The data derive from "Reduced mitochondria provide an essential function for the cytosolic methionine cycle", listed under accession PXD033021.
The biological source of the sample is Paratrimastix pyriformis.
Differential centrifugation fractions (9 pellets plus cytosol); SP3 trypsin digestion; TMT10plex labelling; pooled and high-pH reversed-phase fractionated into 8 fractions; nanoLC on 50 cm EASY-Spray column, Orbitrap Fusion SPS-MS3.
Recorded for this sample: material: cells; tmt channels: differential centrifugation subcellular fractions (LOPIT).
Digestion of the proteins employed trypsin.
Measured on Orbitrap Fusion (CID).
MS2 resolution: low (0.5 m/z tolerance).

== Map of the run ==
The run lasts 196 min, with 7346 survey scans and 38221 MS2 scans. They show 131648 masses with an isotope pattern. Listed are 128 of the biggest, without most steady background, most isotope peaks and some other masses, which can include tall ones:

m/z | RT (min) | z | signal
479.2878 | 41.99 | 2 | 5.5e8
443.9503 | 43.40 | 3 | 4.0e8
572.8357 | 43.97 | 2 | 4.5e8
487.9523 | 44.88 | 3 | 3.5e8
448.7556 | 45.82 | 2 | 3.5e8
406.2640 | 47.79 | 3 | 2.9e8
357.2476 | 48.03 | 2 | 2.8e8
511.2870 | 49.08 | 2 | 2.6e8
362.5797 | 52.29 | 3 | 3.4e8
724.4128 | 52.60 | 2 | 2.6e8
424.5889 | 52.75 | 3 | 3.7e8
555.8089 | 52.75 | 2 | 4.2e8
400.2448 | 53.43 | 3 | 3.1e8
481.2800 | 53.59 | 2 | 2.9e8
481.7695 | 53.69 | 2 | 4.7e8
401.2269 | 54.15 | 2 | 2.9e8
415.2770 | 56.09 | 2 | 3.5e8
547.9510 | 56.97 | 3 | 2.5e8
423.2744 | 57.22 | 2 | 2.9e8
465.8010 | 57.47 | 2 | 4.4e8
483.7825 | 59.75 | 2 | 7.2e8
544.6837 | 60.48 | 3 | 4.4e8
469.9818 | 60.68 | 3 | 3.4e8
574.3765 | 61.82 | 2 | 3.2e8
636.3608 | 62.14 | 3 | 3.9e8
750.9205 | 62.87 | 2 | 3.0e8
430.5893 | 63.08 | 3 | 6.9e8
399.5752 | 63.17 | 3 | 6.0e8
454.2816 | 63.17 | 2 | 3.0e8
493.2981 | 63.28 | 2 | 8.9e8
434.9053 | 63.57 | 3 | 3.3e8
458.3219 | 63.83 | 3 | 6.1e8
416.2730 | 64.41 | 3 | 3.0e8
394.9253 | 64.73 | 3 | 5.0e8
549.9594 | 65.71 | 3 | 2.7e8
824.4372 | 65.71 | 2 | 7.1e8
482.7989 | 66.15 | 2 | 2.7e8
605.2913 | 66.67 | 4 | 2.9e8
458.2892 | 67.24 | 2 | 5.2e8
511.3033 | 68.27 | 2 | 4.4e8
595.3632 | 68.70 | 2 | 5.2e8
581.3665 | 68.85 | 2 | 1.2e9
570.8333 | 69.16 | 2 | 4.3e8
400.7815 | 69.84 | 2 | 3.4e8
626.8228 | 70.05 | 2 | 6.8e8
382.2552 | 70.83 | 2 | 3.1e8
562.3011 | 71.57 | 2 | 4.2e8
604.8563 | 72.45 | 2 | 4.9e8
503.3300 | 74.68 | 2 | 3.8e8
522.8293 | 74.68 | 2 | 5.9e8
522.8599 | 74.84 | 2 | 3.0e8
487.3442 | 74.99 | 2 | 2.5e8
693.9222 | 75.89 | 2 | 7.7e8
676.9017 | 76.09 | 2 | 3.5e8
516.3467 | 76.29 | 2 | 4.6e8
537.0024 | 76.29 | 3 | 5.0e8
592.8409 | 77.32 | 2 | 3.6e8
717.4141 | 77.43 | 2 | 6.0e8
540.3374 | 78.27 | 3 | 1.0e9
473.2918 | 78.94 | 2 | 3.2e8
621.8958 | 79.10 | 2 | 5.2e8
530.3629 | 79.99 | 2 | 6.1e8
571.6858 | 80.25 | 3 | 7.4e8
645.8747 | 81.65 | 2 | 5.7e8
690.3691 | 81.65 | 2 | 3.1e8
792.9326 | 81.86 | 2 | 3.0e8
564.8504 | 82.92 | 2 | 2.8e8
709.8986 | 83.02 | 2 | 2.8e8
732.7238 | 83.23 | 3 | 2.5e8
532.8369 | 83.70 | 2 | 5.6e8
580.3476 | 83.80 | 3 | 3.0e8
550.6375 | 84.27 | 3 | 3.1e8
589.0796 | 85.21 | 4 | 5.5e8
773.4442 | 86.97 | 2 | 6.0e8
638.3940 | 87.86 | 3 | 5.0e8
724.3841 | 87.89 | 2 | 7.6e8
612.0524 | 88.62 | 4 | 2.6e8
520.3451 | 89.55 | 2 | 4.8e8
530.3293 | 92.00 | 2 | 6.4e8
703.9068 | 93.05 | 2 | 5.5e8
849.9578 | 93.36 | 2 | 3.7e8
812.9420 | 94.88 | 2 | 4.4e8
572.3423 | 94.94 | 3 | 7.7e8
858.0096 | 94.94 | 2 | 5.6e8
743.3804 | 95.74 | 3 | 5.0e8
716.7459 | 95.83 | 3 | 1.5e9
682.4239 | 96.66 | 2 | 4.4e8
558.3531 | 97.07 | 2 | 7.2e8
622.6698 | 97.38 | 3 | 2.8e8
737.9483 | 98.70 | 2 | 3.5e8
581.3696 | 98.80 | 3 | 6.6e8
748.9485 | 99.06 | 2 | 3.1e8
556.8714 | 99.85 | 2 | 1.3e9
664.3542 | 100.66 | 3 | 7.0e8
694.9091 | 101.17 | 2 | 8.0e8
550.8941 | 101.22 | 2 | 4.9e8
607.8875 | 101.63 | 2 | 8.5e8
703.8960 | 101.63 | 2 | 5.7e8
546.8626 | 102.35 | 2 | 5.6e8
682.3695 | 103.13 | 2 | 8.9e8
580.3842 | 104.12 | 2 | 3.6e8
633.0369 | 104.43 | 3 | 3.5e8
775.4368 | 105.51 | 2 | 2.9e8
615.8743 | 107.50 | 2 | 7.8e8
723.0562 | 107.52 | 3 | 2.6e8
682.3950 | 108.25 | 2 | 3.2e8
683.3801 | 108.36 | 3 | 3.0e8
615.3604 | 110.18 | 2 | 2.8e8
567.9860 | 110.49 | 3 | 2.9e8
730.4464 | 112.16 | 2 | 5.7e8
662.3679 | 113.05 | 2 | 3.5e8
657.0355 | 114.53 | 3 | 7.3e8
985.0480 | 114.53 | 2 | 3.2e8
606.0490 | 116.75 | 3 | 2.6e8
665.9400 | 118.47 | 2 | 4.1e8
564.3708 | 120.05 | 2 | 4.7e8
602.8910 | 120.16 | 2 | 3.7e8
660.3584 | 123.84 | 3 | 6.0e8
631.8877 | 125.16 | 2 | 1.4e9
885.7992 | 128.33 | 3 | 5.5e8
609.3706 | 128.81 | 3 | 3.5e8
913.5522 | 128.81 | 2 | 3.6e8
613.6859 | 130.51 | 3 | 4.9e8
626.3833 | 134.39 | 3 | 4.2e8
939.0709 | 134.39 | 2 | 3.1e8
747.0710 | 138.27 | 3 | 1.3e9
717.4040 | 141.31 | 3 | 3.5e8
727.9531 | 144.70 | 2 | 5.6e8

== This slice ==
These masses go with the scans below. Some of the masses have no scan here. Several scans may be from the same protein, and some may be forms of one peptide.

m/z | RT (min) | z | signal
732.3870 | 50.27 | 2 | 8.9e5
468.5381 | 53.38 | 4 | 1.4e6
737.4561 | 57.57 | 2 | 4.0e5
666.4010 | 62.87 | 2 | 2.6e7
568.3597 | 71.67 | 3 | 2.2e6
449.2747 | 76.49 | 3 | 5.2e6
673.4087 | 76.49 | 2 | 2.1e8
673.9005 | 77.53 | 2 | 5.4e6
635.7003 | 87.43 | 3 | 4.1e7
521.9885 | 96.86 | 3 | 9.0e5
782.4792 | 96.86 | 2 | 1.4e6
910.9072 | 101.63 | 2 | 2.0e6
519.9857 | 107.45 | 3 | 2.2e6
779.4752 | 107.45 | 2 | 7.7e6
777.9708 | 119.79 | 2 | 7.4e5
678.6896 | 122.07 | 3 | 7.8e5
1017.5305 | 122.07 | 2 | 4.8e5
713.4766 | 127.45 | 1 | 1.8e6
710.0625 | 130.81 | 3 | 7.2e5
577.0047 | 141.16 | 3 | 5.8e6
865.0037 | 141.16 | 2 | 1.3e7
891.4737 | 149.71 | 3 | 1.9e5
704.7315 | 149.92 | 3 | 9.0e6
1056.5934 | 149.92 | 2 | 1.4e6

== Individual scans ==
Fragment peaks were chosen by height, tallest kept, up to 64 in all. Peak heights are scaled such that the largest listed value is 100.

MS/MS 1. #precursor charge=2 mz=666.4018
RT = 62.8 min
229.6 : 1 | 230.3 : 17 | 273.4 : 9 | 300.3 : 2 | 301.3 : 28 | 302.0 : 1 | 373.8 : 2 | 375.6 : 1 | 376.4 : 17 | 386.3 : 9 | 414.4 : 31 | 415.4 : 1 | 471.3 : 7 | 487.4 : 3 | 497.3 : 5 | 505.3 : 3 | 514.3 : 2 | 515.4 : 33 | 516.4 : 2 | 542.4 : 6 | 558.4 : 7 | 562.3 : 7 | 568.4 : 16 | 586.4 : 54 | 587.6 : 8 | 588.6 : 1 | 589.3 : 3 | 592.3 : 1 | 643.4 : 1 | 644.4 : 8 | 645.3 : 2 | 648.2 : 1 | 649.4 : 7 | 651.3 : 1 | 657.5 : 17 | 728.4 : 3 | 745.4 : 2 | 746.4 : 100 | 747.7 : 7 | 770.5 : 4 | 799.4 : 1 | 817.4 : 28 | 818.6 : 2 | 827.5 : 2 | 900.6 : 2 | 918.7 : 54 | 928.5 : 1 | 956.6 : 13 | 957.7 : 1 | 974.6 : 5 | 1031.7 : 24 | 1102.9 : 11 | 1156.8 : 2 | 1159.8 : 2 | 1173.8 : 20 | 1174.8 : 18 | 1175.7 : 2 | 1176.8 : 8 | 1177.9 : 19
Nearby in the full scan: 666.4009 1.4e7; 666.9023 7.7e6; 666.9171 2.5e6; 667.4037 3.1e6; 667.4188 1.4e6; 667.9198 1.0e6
Peak assignments: y1 (376.4), y2 (505.3), y3 (562.3), y4 (649.4), y5 (746.4), y6 (817.4), y7 (918.7), y8 (1031.7), b1 (301.3), b2 (414.4), b3 (515.4), b4 (586.4), b6 (770.5), b7 (827.5), b8 (956.6), y5-H2O (728.4), y7-H2O (900.6), b3-H2O (497.3), b4-H2O (568.4), a1 (273.4), a2 (386.3), a4 (558.4), prec-H2O++ (657.5), b2 isotope (415.4), b3 isotope (516.4), b4 isotope (587.6), y6 isotope (818.6), b8 isotope (957.7)
Proposed peptide: (+229.16)-AITAPSGEK(+229.16) (99%)

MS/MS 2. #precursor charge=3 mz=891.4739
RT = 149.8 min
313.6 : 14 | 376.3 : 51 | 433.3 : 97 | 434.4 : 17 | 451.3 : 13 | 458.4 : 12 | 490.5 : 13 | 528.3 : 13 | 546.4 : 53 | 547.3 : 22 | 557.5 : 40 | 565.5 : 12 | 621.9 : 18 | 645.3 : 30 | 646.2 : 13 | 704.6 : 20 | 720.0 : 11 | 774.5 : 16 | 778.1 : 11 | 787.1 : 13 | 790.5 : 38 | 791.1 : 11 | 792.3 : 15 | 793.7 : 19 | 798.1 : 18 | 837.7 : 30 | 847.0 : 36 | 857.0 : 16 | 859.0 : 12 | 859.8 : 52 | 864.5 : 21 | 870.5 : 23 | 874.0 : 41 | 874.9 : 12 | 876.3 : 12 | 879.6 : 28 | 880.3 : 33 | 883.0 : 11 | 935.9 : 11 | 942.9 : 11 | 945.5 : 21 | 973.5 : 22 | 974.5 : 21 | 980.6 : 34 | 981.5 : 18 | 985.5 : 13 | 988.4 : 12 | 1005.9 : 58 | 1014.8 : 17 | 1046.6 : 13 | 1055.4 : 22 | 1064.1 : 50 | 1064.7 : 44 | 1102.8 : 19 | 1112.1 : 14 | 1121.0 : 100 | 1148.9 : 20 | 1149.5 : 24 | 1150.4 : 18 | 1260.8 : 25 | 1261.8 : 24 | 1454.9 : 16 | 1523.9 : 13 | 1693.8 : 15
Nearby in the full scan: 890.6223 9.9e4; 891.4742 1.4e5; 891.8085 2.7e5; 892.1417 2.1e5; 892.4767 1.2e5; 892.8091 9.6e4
Peak assignments: y1 (376.3), y2 (433.3), y3 (546.4), y4 (645.3), y7 (980.6), b2 (458.4), b3 (557.5), b7 (973.5), b11++ (704.6), b13++ (790.5), b14++ (847.0), b17++ (1014.8), b18++ (1064.1), b19++ (1121.0), b20++ (1149.5), y3-H2O (528.3), y13-H2O++ (798.1), b10-H2O++ (621.9), a7 (945.5), b5 or y5-H2O (774.5), y2 isotope (434.4), y3 isotope (547.3), y4 isotope (646.2), y7 isotope (981.5)
Proposed peptide: (+229.16)-DIVGC(+57.02)QASSIFDGLSTM(+15.99)VIGK(+229.16) (99%)

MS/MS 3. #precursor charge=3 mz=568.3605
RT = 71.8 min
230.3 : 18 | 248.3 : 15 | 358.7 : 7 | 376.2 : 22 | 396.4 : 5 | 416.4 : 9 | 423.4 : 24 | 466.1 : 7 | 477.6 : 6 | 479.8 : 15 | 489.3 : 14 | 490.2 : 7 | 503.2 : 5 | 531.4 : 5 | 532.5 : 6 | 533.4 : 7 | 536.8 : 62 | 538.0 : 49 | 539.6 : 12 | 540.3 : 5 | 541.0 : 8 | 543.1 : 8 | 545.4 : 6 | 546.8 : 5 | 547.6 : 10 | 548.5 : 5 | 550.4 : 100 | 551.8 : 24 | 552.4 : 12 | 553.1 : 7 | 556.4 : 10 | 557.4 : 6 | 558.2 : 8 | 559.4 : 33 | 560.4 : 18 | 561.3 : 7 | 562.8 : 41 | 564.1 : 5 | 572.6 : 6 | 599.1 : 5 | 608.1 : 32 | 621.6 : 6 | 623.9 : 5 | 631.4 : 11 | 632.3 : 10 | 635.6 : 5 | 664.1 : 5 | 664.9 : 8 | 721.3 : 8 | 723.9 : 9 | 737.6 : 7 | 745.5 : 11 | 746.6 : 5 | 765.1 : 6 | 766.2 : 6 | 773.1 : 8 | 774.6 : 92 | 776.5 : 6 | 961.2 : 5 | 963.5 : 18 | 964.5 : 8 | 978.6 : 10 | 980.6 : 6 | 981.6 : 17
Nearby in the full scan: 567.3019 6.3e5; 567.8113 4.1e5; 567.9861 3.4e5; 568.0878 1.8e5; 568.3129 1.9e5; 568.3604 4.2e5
Peak assignments: y1 (376.2), y2 (489.3), y3 (560.4), y4 (631.4), y5 (745.5), b2++ (358.7), b3++ (423.4), b4++ (479.8), b5++ (536.8), b7++ (608.1), a1 (559.4), y3 isotope (561.3), y5 isotope (746.6)
Proposed peptide: (+229.16)-K(+229.16)EEINAAIK(+229.16) (99%)

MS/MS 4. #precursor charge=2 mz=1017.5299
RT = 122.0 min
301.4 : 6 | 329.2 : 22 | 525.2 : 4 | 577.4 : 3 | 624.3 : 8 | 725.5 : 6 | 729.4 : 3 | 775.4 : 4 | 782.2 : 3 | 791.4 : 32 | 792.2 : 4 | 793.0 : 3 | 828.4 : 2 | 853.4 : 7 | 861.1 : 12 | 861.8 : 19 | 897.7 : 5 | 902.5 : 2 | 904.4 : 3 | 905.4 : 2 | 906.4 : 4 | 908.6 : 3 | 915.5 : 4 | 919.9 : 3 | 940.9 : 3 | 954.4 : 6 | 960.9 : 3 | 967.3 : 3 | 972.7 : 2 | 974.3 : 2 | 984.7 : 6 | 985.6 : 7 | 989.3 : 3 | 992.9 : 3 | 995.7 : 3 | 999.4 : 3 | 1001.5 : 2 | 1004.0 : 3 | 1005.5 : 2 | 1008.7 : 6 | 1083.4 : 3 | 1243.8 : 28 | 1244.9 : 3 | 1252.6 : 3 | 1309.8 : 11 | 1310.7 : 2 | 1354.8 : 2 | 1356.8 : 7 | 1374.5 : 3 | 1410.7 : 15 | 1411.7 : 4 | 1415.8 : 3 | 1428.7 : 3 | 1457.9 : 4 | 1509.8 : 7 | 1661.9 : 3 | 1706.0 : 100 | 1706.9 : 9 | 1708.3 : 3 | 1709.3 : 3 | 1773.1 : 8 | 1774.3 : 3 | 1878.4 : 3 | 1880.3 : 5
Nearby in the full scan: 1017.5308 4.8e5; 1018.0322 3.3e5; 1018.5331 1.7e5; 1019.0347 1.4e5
Peak assignments: y4 (577.4), y6 (791.4), y7 (906.4), y8 (1005.5), y10 (1252.6), y11 (1309.8), y12 (1410.7), y13 (1509.8), y15 (1706.0), b1 (329.2), b5 (725.5), b10 (1243.8), b11 (1356.8), b12 (1457.9), b14 (1773.1), a1 (301.4), prec-H2O++ (1008.7), y6 isotope (792.2), b10 isotope (1244.9), y11 isotope (1310.7), y12 isotope (1411.7), y15 isotope (1706.9), b14 isotope (1774.3)
Proposed peptide: (+229.16)-VPVVTGSC(+57.02)VDLTWESR (99%)

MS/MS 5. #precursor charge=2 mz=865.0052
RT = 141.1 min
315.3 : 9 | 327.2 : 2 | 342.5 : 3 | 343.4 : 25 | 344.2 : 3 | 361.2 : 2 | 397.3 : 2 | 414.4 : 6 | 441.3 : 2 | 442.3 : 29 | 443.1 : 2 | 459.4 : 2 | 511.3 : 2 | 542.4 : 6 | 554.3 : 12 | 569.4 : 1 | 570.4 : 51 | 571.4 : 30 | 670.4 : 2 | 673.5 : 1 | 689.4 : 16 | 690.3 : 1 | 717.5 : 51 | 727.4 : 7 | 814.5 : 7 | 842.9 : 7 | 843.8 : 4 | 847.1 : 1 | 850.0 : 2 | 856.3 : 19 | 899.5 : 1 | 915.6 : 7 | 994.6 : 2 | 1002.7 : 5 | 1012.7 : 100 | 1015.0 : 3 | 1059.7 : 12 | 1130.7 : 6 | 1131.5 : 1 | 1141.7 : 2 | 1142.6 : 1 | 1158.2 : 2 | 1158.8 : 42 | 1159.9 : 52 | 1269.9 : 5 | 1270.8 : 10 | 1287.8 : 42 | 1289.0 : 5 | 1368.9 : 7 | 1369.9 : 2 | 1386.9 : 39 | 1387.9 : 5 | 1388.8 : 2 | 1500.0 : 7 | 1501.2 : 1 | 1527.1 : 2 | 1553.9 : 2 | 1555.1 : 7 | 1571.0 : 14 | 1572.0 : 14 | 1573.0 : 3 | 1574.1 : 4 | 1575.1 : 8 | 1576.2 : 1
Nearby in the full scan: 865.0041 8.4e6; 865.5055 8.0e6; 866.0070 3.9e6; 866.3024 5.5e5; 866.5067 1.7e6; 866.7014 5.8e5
Peak assignments: y2 (361.2), y6 (727.4), y9 (1012.7), y10 (1159.9), y11 (1287.8), y12 (1386.9), b1 (343.4), b2 (442.3), b3 (570.4), b4 (717.5), b7 (1002.7), b8 (1059.7), b9 (1158.8), b12 (1555.1), y4-NH3 (554.3), y9-H2O (994.6), y11-H2O (1269.9), y11-NH3 (1270.8), a1 (315.3), a2 (414.4), a3 (542.4), a4 (689.4), a9 (1130.7), prec-H2O++ (856.3), y11 isotope (1289.0), y12 isotope (1387.9)
Proposed peptide: (+229.16)-LVQFPTSGVPLWR (99%)

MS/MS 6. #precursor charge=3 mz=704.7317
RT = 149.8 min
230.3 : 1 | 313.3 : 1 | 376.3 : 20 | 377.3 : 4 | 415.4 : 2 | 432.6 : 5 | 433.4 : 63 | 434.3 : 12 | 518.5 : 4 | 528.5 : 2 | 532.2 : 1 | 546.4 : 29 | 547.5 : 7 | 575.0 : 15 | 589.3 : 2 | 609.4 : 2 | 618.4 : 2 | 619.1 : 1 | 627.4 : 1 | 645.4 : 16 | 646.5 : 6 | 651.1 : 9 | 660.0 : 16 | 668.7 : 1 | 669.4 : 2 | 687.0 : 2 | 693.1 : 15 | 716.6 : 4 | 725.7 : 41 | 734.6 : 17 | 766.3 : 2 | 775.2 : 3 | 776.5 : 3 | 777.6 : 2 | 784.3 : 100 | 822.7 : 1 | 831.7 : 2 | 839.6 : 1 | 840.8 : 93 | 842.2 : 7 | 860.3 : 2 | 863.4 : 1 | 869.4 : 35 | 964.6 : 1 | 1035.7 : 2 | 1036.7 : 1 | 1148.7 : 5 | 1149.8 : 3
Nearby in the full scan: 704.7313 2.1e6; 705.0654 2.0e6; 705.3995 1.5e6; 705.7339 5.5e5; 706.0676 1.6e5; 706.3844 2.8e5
Against scan 2, the neutral mass is about 560.23 Da lighter. Shared peaks include scan 2's y1, y2, y3 and y4. Shifted by that mass, divided by the ion's charge: that scan's b17++ to 734.6 (b12++ here), b18++ to 784.3 (b13++ here), b19++ to 840.8 (b14++ here), b20++ to 869.4 (b15++ here).
Peak assignments: y1 (376.3), y2 (433.4), y3 (546.4), y4 (645.4), y5 (776.5), b5 (716.6), b8 (1035.7), b8++ (518.5), b9 (1148.7), b9++ (575.0), b12++ (734.6), b13++ (784.3), b14++ (840.8), b15++ (869.4), y2-H2O (415.4), b10-H2O++ (609.4), b11-H2O++ (660.0), b12-H2O++ (725.7), b13-H2O++ (775.2), y1 isotope (377.3), y2 isotope (434.3), y3 isotope (547.5), y4 isotope (646.5), y5 isotope (777.6), b8 isotope (1036.7), b9 isotope (1149.8)
Proposed peptide: (+229.16)-QASSIFDGLSTMVIGK(+229.16) (99%)

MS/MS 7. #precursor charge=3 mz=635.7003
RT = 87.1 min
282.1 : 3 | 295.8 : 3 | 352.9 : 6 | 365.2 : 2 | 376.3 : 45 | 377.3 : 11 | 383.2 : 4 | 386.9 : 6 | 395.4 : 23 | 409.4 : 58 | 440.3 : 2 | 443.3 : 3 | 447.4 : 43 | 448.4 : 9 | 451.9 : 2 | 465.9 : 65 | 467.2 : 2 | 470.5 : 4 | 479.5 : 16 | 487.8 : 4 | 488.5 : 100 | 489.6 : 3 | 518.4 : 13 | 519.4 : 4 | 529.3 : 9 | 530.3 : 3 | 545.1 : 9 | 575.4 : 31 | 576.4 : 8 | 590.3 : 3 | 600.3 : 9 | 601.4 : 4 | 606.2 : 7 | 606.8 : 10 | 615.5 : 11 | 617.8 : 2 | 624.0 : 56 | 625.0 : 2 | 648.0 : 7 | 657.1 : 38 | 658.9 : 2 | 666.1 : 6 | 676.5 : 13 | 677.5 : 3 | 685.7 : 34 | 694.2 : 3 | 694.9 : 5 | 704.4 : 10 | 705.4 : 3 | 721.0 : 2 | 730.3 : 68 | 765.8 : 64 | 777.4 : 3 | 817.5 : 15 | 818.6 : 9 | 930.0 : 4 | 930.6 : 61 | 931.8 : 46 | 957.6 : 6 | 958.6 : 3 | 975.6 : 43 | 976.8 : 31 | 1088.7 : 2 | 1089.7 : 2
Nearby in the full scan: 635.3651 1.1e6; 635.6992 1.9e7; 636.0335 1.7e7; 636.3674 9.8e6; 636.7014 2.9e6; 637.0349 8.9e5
Peak assignments: y1 (376.3), y2 (447.4), y3 (518.4), y4 (575.4), y5 (676.5), y6 (777.4), y8 (975.6), y8++ (488.5), y9 (1088.7), y9++ (545.1), b3 (443.3), b4 (590.3), b5 (704.4), b6 (817.5), b6++ (409.4), b7 (930.6), b7++ (465.9), b10++ (615.5), b11++ (666.1), b13++ (730.3), b14++ (765.8), y8-H2O (957.6), y8-H2O++ (479.5), b11-H2O++ (657.1), b13-H2O++ (721.0), y1 isotope (377.3), y2 isotope (448.4), y3 isotope (519.4), y4 isotope (576.4), y5 isotope (677.5), b5 isotope (705.4), b6 isotope (818.6), b7 isotope (931.8), y8-H2O isotope (958.6), y8 isotope (976.8)
Proposed peptide: (+229.16)-AAAM(+15.99)NIIPTTTGAAK(+229.16) (99%)

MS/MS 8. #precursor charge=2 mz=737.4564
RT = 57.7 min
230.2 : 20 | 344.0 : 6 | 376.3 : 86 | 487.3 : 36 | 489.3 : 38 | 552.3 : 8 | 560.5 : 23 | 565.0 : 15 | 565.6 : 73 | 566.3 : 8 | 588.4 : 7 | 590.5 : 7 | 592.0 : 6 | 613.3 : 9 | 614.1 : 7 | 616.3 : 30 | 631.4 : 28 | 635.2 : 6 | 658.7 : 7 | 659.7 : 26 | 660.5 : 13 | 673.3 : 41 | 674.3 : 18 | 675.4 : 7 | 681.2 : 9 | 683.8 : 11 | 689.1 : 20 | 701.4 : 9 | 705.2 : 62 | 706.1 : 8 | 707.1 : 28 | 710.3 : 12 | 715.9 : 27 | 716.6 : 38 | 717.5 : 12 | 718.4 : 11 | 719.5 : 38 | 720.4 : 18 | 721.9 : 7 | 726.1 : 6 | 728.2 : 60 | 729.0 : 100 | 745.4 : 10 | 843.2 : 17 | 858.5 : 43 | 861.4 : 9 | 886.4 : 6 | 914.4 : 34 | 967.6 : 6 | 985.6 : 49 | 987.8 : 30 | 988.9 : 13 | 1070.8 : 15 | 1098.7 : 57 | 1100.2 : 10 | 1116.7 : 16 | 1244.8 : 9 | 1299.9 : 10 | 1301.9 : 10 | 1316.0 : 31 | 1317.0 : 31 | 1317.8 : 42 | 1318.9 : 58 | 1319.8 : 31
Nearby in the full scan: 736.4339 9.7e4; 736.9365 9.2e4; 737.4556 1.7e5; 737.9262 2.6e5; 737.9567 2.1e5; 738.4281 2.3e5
Compared with scan 3, this peptide measures about 229.16 Da lighter. Shared peaks include scan 3's y1, y2, y3, y4 and y5.
Peak assignments: y1 (376.3), y2 (489.3), y3 (560.5), y4 (631.4), y5 (745.4), y6 (858.5), y7 (987.8), y8 (1116.7), b2 (487.3), b3 (616.3), b5 (843.2), b6 (914.4), b7 (985.6), b8 (1098.7), b7-H2O (967.6), a3 (588.4), a4 (701.4), a6 (886.4), prec-H2O++ (728.2), y7 isotope (988.9)
Proposed peptide: K(+229.16)EEINAAIK(+229.16) (98%)

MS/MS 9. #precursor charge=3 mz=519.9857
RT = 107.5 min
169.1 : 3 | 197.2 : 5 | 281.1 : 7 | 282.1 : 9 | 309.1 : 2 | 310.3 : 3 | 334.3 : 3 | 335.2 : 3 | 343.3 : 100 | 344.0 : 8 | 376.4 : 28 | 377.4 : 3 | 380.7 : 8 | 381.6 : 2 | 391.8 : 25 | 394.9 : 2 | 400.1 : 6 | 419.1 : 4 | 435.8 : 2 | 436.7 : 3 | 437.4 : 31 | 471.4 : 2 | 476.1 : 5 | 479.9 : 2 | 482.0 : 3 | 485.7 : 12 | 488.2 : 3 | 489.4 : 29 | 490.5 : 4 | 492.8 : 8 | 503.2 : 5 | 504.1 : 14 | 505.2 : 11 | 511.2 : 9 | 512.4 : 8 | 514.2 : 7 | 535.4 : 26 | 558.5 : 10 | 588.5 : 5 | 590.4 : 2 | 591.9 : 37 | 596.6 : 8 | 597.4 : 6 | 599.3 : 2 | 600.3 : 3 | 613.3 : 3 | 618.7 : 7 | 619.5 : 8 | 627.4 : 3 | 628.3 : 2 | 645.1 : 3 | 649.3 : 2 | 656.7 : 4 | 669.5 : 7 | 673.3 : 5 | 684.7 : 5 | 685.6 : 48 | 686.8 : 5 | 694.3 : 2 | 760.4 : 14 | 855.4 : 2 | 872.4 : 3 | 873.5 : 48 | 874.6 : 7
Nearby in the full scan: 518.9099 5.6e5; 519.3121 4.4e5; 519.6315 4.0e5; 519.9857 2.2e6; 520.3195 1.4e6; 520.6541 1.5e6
Peak assignments: y1 (376.4), y2 (489.4), y3 (588.5), y4 (685.6), y4++ (343.3), y6++ (479.9), b4 (600.3), b5 (760.4), b5++ (380.7), b6 (873.5), b6++ (437.4), b7++ (485.7), b9++ (591.9), b8++ or y7-H2O++ (535.4), y1 isotope (377.4), y2 isotope (490.5), b6 isotope (874.6)
Proposed peptide: (+229.16)-AVAEC(+57.02)LPVLK(+229.16) (99%)

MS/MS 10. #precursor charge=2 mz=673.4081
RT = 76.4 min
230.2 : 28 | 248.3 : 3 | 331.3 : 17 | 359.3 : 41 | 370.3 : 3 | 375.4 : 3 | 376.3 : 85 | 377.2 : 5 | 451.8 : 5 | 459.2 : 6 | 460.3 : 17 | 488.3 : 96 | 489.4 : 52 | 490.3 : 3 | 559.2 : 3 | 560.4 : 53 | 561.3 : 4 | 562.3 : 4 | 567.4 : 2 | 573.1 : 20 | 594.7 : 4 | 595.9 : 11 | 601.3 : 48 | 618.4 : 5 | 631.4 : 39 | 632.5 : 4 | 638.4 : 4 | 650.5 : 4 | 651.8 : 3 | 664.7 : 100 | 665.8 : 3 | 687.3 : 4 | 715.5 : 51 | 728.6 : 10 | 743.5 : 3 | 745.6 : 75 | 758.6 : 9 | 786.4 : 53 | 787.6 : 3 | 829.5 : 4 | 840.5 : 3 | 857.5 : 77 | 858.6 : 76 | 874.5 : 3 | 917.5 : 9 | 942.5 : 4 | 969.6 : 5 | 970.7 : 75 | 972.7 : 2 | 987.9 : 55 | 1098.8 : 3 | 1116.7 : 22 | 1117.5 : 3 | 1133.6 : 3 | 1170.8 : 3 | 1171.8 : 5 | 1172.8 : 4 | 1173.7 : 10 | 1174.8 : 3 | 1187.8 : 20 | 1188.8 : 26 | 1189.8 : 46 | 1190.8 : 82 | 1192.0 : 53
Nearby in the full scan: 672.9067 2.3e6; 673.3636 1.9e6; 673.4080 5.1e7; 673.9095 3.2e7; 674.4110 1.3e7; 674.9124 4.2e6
Against scan 8, this peptide measures about 128.10 Da lighter. Recurring here: that scan's y1, y3, y4, y5 and y6. Shifted by that mass: scan 8's b2 to 359.3 (b1 here), b3 to 488.3 (b2 here), b5 to 715.5 (b4 here), b6 to 786.4 (b5 here), b7 to 857.5 (b6 here).
Peak assignments: y1 (376.3), y3 (560.4), y4 (631.4), y5 (745.6), y6 (858.6), b1 (359.3), b2 (488.3), b3 (601.3), b4 (715.5), b5 (786.4), b6 (857.5), b7 (970.7), y5-NH3 (728.6), y7-H2O (969.6), b6-NH3 (840.5), a1 (331.3), a2 (460.3), a5 (758.6), a6 (829.5), prec-H2O++ (664.7), y1 isotope (377.2), y3 isotope (561.3), y4 isotope (632.5)
Proposed peptide: (+229.16)-EEINAAIK(+229.16) (99%)

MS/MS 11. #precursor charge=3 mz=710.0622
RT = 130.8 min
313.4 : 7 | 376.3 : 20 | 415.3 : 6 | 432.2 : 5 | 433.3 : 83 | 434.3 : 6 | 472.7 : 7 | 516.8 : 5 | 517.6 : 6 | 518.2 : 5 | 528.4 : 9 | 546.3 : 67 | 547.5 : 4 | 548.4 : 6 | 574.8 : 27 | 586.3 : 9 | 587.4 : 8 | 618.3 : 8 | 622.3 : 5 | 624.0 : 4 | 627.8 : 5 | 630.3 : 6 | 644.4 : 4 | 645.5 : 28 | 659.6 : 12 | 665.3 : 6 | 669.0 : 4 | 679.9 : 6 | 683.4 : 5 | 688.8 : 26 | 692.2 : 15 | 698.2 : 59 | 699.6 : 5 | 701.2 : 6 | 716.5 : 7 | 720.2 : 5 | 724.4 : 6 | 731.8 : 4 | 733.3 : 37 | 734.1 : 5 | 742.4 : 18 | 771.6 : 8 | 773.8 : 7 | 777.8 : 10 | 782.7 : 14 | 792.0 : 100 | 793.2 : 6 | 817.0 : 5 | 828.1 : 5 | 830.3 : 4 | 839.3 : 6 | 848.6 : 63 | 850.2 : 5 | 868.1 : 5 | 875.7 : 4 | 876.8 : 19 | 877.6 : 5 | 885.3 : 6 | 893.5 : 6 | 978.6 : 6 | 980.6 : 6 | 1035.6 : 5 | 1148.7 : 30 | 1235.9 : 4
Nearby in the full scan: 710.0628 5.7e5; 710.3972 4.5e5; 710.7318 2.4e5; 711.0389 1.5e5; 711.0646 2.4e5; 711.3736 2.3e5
Against scan 6, the neutral mass is about 15.99 Da heavier. Shared peaks include that scan's b5, b8, b9, b9++, y1, y2, y3 and y4. Shifted by that mass, divided by the ion's charge: that scan's b12++ to 742.4, b13++ to 792.0, b14++ to 848.6.
Peak assignments: y1 (376.3), y2 (433.3), y3 (546.3), y4 (645.5), y7 (980.6), b5 (716.5), b7 (978.6), b8 (1035.6), b9 (1148.7), b9++ (574.8), b10++ (618.3), b11++ (669.0), b12++ (742.4), b13++ (792.0), b14++ (848.6), y2-H2O (415.3), y3-H2O (528.4), y11-H2O++ (698.2), b4-NH3 (586.3), b12-H2O++ (733.3), y2 isotope (434.3)
Proposed peptide: (+229.16)-QASSIFDGLSTM(+15.99)VIGK(+229.16) (99%)

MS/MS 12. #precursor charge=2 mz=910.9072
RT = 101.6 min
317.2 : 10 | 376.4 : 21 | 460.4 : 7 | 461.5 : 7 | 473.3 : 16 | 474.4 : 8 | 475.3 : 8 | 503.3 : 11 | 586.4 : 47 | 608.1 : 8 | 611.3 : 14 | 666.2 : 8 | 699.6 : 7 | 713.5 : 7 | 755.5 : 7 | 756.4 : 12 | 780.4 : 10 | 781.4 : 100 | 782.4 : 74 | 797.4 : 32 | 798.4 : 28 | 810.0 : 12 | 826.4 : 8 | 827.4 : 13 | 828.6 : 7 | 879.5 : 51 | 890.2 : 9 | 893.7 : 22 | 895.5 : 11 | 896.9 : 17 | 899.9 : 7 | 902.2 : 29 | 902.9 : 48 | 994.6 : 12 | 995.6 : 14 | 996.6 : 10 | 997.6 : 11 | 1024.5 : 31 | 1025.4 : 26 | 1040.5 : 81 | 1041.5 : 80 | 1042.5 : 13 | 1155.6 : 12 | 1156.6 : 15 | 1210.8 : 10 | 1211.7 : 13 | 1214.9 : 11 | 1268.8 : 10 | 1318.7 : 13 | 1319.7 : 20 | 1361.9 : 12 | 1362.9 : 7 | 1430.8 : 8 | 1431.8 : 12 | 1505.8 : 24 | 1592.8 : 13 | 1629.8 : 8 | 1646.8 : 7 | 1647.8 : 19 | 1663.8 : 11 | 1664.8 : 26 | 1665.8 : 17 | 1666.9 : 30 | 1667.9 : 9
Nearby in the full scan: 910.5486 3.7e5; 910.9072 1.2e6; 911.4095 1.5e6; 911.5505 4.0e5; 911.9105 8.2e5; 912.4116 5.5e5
Peak assignments: y5 (611.3), y6 (797.4), y8 (1040.5), y9 (1155.6), b1 (317.2), b2 (503.3), b3 (666.2), b4 (781.4), b5 (895.5), b6 (1024.5), b9 (1430.8), b11 (1646.8), y6-NH3 (780.4), b11-NH3 (1629.8), a2 (475.3), prec-H2O++ (902.2), b6 isotope (1025.4)
Proposed peptide: (+229.16)-SWYDNEWGYSER (99%)

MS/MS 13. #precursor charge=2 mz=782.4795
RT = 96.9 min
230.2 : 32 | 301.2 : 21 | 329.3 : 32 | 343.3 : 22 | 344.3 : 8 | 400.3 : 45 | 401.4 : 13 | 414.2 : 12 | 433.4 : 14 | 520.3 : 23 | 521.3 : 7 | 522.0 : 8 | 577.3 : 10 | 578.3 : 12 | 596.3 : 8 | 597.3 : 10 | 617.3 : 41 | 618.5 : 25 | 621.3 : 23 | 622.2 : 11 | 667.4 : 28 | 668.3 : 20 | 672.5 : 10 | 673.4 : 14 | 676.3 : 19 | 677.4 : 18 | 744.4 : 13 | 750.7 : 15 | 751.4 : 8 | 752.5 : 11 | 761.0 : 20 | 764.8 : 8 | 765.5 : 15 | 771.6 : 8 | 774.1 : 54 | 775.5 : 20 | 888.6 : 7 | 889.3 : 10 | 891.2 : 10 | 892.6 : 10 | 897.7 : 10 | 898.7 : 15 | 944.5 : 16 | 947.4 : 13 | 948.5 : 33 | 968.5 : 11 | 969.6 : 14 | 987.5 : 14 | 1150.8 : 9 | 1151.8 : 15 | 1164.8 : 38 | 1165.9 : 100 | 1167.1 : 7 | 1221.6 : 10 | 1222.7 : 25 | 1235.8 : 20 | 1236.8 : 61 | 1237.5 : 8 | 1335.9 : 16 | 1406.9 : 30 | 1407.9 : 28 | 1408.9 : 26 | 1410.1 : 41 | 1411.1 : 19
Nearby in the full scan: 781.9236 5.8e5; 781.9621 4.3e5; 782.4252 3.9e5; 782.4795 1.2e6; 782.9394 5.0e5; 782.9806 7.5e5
Peak assignments: y2 (433.4), y3 (520.3), y4 (621.3), y6 (897.7), y7 (968.5), y9 (1164.8), y10 (1235.8), b1 (329.3), b2 (400.3), b4 (596.3), b5 (667.4), a1 (301.2), a6 (752.5), b2 isotope (401.4), y3 isotope (521.3), y4 isotope (622.2)
Proposed peptide: (+229.16)-VAPVAIYTSGK(+229.16) (99%)

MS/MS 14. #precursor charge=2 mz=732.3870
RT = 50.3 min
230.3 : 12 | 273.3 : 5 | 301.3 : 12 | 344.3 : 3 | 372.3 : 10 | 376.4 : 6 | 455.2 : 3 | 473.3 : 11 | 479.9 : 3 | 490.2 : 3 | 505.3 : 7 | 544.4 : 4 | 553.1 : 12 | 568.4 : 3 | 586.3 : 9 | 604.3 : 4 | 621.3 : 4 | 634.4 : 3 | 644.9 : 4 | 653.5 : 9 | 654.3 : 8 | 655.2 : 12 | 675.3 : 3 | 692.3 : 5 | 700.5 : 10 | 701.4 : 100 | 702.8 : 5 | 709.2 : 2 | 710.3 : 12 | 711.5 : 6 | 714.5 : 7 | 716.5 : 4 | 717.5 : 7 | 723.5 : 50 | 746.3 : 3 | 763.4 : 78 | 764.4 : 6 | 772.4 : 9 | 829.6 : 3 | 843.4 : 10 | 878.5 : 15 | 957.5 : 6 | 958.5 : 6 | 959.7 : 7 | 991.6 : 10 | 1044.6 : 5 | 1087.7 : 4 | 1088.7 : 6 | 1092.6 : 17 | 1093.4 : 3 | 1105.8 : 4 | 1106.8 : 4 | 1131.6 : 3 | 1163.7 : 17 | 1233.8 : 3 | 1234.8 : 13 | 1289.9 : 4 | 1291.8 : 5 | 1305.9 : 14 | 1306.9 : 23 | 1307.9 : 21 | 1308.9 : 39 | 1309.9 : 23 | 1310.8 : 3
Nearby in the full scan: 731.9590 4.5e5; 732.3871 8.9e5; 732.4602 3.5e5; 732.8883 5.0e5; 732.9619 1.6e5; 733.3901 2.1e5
Peak assignments: y6 (621.3), y7 (692.3), y8 (763.4), y9 (878.5), y10 (991.6), y11 (1092.6), y12 (1163.7), b1 (301.3), b2 (372.3), b3 (473.3), b4 (586.3), b5 (701.4), b6 (772.4), b7 (843.4), b8 (957.5), b9 (1044.6), b10 (1131.6), y5-NH3 (490.2), y6-NH3 (604.3), y7-NH3 (675.3), b3-H2O (455.2), b4-H2O (568.4), a1 (273.3), a2 (344.3), prec-H2O++ (723.5), y8 isotope (764.4), y11 isotope (1093.4)
Proposed peptide: (+229.16)-AATLDAANSSGTR (99%)

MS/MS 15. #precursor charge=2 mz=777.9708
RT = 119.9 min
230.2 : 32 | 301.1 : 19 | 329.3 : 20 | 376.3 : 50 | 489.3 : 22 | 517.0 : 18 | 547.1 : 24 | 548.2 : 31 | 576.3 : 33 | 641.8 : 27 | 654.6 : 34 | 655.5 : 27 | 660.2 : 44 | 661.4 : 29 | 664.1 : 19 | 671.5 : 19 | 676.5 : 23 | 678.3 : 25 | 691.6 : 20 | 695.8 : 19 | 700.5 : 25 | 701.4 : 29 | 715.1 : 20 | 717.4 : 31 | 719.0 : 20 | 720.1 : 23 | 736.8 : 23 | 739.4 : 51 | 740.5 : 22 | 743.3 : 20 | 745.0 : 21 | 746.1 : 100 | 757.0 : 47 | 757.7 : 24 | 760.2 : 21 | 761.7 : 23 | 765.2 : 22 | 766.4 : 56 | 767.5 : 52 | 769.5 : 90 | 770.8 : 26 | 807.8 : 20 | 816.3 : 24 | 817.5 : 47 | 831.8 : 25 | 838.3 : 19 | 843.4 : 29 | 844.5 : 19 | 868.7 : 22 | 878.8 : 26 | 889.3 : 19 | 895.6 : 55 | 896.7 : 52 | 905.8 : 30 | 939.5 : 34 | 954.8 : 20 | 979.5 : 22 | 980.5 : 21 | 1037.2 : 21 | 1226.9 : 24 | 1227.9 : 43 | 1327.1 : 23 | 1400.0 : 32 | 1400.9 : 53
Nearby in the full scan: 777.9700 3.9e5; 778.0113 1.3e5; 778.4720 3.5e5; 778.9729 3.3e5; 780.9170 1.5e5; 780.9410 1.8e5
Peak assignments: y1 (376.3), y2 (489.3), y3 (576.3), y4 (739.4), y5 (838.3), y6 (895.6), y9 (1226.9), b1 (329.3), b3 (547.1), b4 (660.2), b5 (717.4), b6 (816.3), b7 (979.5), a1 (301.1), y4 isotope (740.5)
Proposed peptide: (+229.16)-VSMLGVYSIK(+229.16) (99%)

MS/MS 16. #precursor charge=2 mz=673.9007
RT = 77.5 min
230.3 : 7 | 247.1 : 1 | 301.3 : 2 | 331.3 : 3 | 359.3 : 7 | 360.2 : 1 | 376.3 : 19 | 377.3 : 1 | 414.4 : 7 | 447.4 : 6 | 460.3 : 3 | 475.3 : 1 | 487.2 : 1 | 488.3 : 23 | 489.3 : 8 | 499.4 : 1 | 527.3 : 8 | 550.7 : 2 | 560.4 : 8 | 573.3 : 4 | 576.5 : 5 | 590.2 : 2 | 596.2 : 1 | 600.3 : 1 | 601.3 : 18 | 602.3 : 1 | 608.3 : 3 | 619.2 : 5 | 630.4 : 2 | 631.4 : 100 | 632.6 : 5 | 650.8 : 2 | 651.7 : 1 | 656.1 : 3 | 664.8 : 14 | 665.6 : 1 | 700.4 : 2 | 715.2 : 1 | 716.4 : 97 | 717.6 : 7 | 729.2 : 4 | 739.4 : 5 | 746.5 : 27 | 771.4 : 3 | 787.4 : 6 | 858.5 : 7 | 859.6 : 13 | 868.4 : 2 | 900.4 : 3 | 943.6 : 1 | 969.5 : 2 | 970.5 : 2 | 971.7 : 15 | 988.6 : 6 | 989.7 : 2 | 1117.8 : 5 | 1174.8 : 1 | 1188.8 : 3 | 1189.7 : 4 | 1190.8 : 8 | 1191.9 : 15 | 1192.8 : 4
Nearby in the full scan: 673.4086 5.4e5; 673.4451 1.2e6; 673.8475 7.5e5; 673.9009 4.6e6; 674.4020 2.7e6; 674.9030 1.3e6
Relative to scan 10, the neutral mass is about 0.99 Da heavier. Shared peaks include scan 10's b2, b3, y1, y3 and y4.
Peak assignments: y1 (376.3), y2 (489.3), y3 (560.4), y4 (631.4), y5 (746.5), y6 (859.6), y7 (988.6), b2 (488.3), b3 (601.3), b4 (716.4), b5 (787.4), b6 (858.5), b7 (971.7), a1 (331.3), a2 (460.3), a3 (573.3), prec-H2O++ (664.8), y1 isotope (377.3), b3 isotope (602.3), y4 isotope (632.6), y7 isotope (989.7)
Proposed peptide: (+229.16)-EEIN(+0.98)AAIK(+229.16) (99%)

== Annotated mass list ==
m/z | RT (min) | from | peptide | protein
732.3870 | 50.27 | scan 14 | (+229.16)-AATLDAANSSGTR | DNA replication licensing factor MCM5 (A0ABQ8UGL9)
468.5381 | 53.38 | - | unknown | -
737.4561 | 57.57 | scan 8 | K(+229.16)EEINAAIK(+229.16) | GAPDH3
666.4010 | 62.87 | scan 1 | (+229.16)-AITAPSGEK(+229.16) | YeeE/YedE family protein (A0ABQ8U5N7)
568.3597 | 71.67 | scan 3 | (+229.16)-K(+229.16)EEINAAIK(+229.16) | GAPDH3
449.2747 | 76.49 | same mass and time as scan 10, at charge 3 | (+229.16)-EEINAAIK(+229.16) | GAPDH3
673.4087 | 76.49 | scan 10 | (+229.16)-EEINAAIK(+229.16) | GAPDH3
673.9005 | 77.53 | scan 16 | (+229.16)-EEIN(+0.98)AAIK(+229.16) | GAPDH3
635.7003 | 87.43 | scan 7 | (+229.16)-AAAM(+15.99)NIIPTTTGAAK(+229.16) | GAPDH3
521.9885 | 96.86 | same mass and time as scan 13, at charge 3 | (+229.16)-VAPVAIYTSGK(+229.16) | DNA replication licensing factor MCM5 (A0ABQ8UGL9)
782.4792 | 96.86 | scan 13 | (+229.16)-VAPVAIYTSGK(+229.16) | DNA replication licensing factor MCM5 (A0ABQ8UGL9)
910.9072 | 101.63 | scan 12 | (+229.16)-SWYDNEWGYSER | GAPDH3
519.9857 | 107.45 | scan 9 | (+229.16)-AVAEC(+57.02)LPVLK(+229.16) | GAPDH3
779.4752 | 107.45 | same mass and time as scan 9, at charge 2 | (+229.16)-AVAEC(+57.02)LPVLK(+229.16) | GAPDH3
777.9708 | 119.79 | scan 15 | (+229.16)-VSMLGVYSIK(+229.16) | DNA replication licensing factor MCM5 (A0ABQ8UGL9)
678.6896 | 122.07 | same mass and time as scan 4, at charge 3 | (+229.16)-VPVVTGSC(+57.02)VDLTWESR | GAPDH3
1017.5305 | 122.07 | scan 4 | (+229.16)-VPVVTGSC(+57.02)VDLTWESR | GAPDH3
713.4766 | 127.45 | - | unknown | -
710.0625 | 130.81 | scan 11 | (+229.16)-QASSIFDGLSTM(+15.99)VIGK(+229.16) | GAPDH3
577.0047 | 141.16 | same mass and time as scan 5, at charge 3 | (+229.16)-LVQFPTSGVPLWR | YeeE/YedE family protein (A0ABQ8U5N7)
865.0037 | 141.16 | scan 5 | (+229.16)-LVQFPTSGVPLWR | YeeE/YedE family protein (A0ABQ8U5N7)
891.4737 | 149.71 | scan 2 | (+229.16)-DIVGC(+57.02)QASSIFDGLSTM(+15.99)VIGK(+229.16) | GAPDH3
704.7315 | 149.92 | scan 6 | (+229.16)-QASSIFDGLSTMVIGK(+229.16) | GAPDH3
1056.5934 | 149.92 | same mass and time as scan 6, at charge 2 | (+229.16)-QASSIFDGLSTMVIGK(+229.16) | GAPDH3

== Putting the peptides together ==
- Scans 1 and 5: 2 peptides of YeeE/YedE family protein (PAPYR_10561, A0ABQ8U5N7). These scans cover residues 55-63 and 101-113 of its 168 residues.
- Scans 2, 3, 4, 6, 7, 8, 9, 10, 11, 12 and 16: 8 peptides of Glyceraldehyde-3-phosphate dehydrogenase (GAPDH3, A0SNX1). These scans cover residues 215-239, 249-264, 269-277, 299-319 and 326-337 of its 351 residues.
- Scans 13, 14 and 15: 3 peptides of DNA replication licensing factor MCM5 (PAPYR_8296, A0ABQ8UGL9). These scans cover residues 40-49, 176-186 and 425-437 of its 891 residues.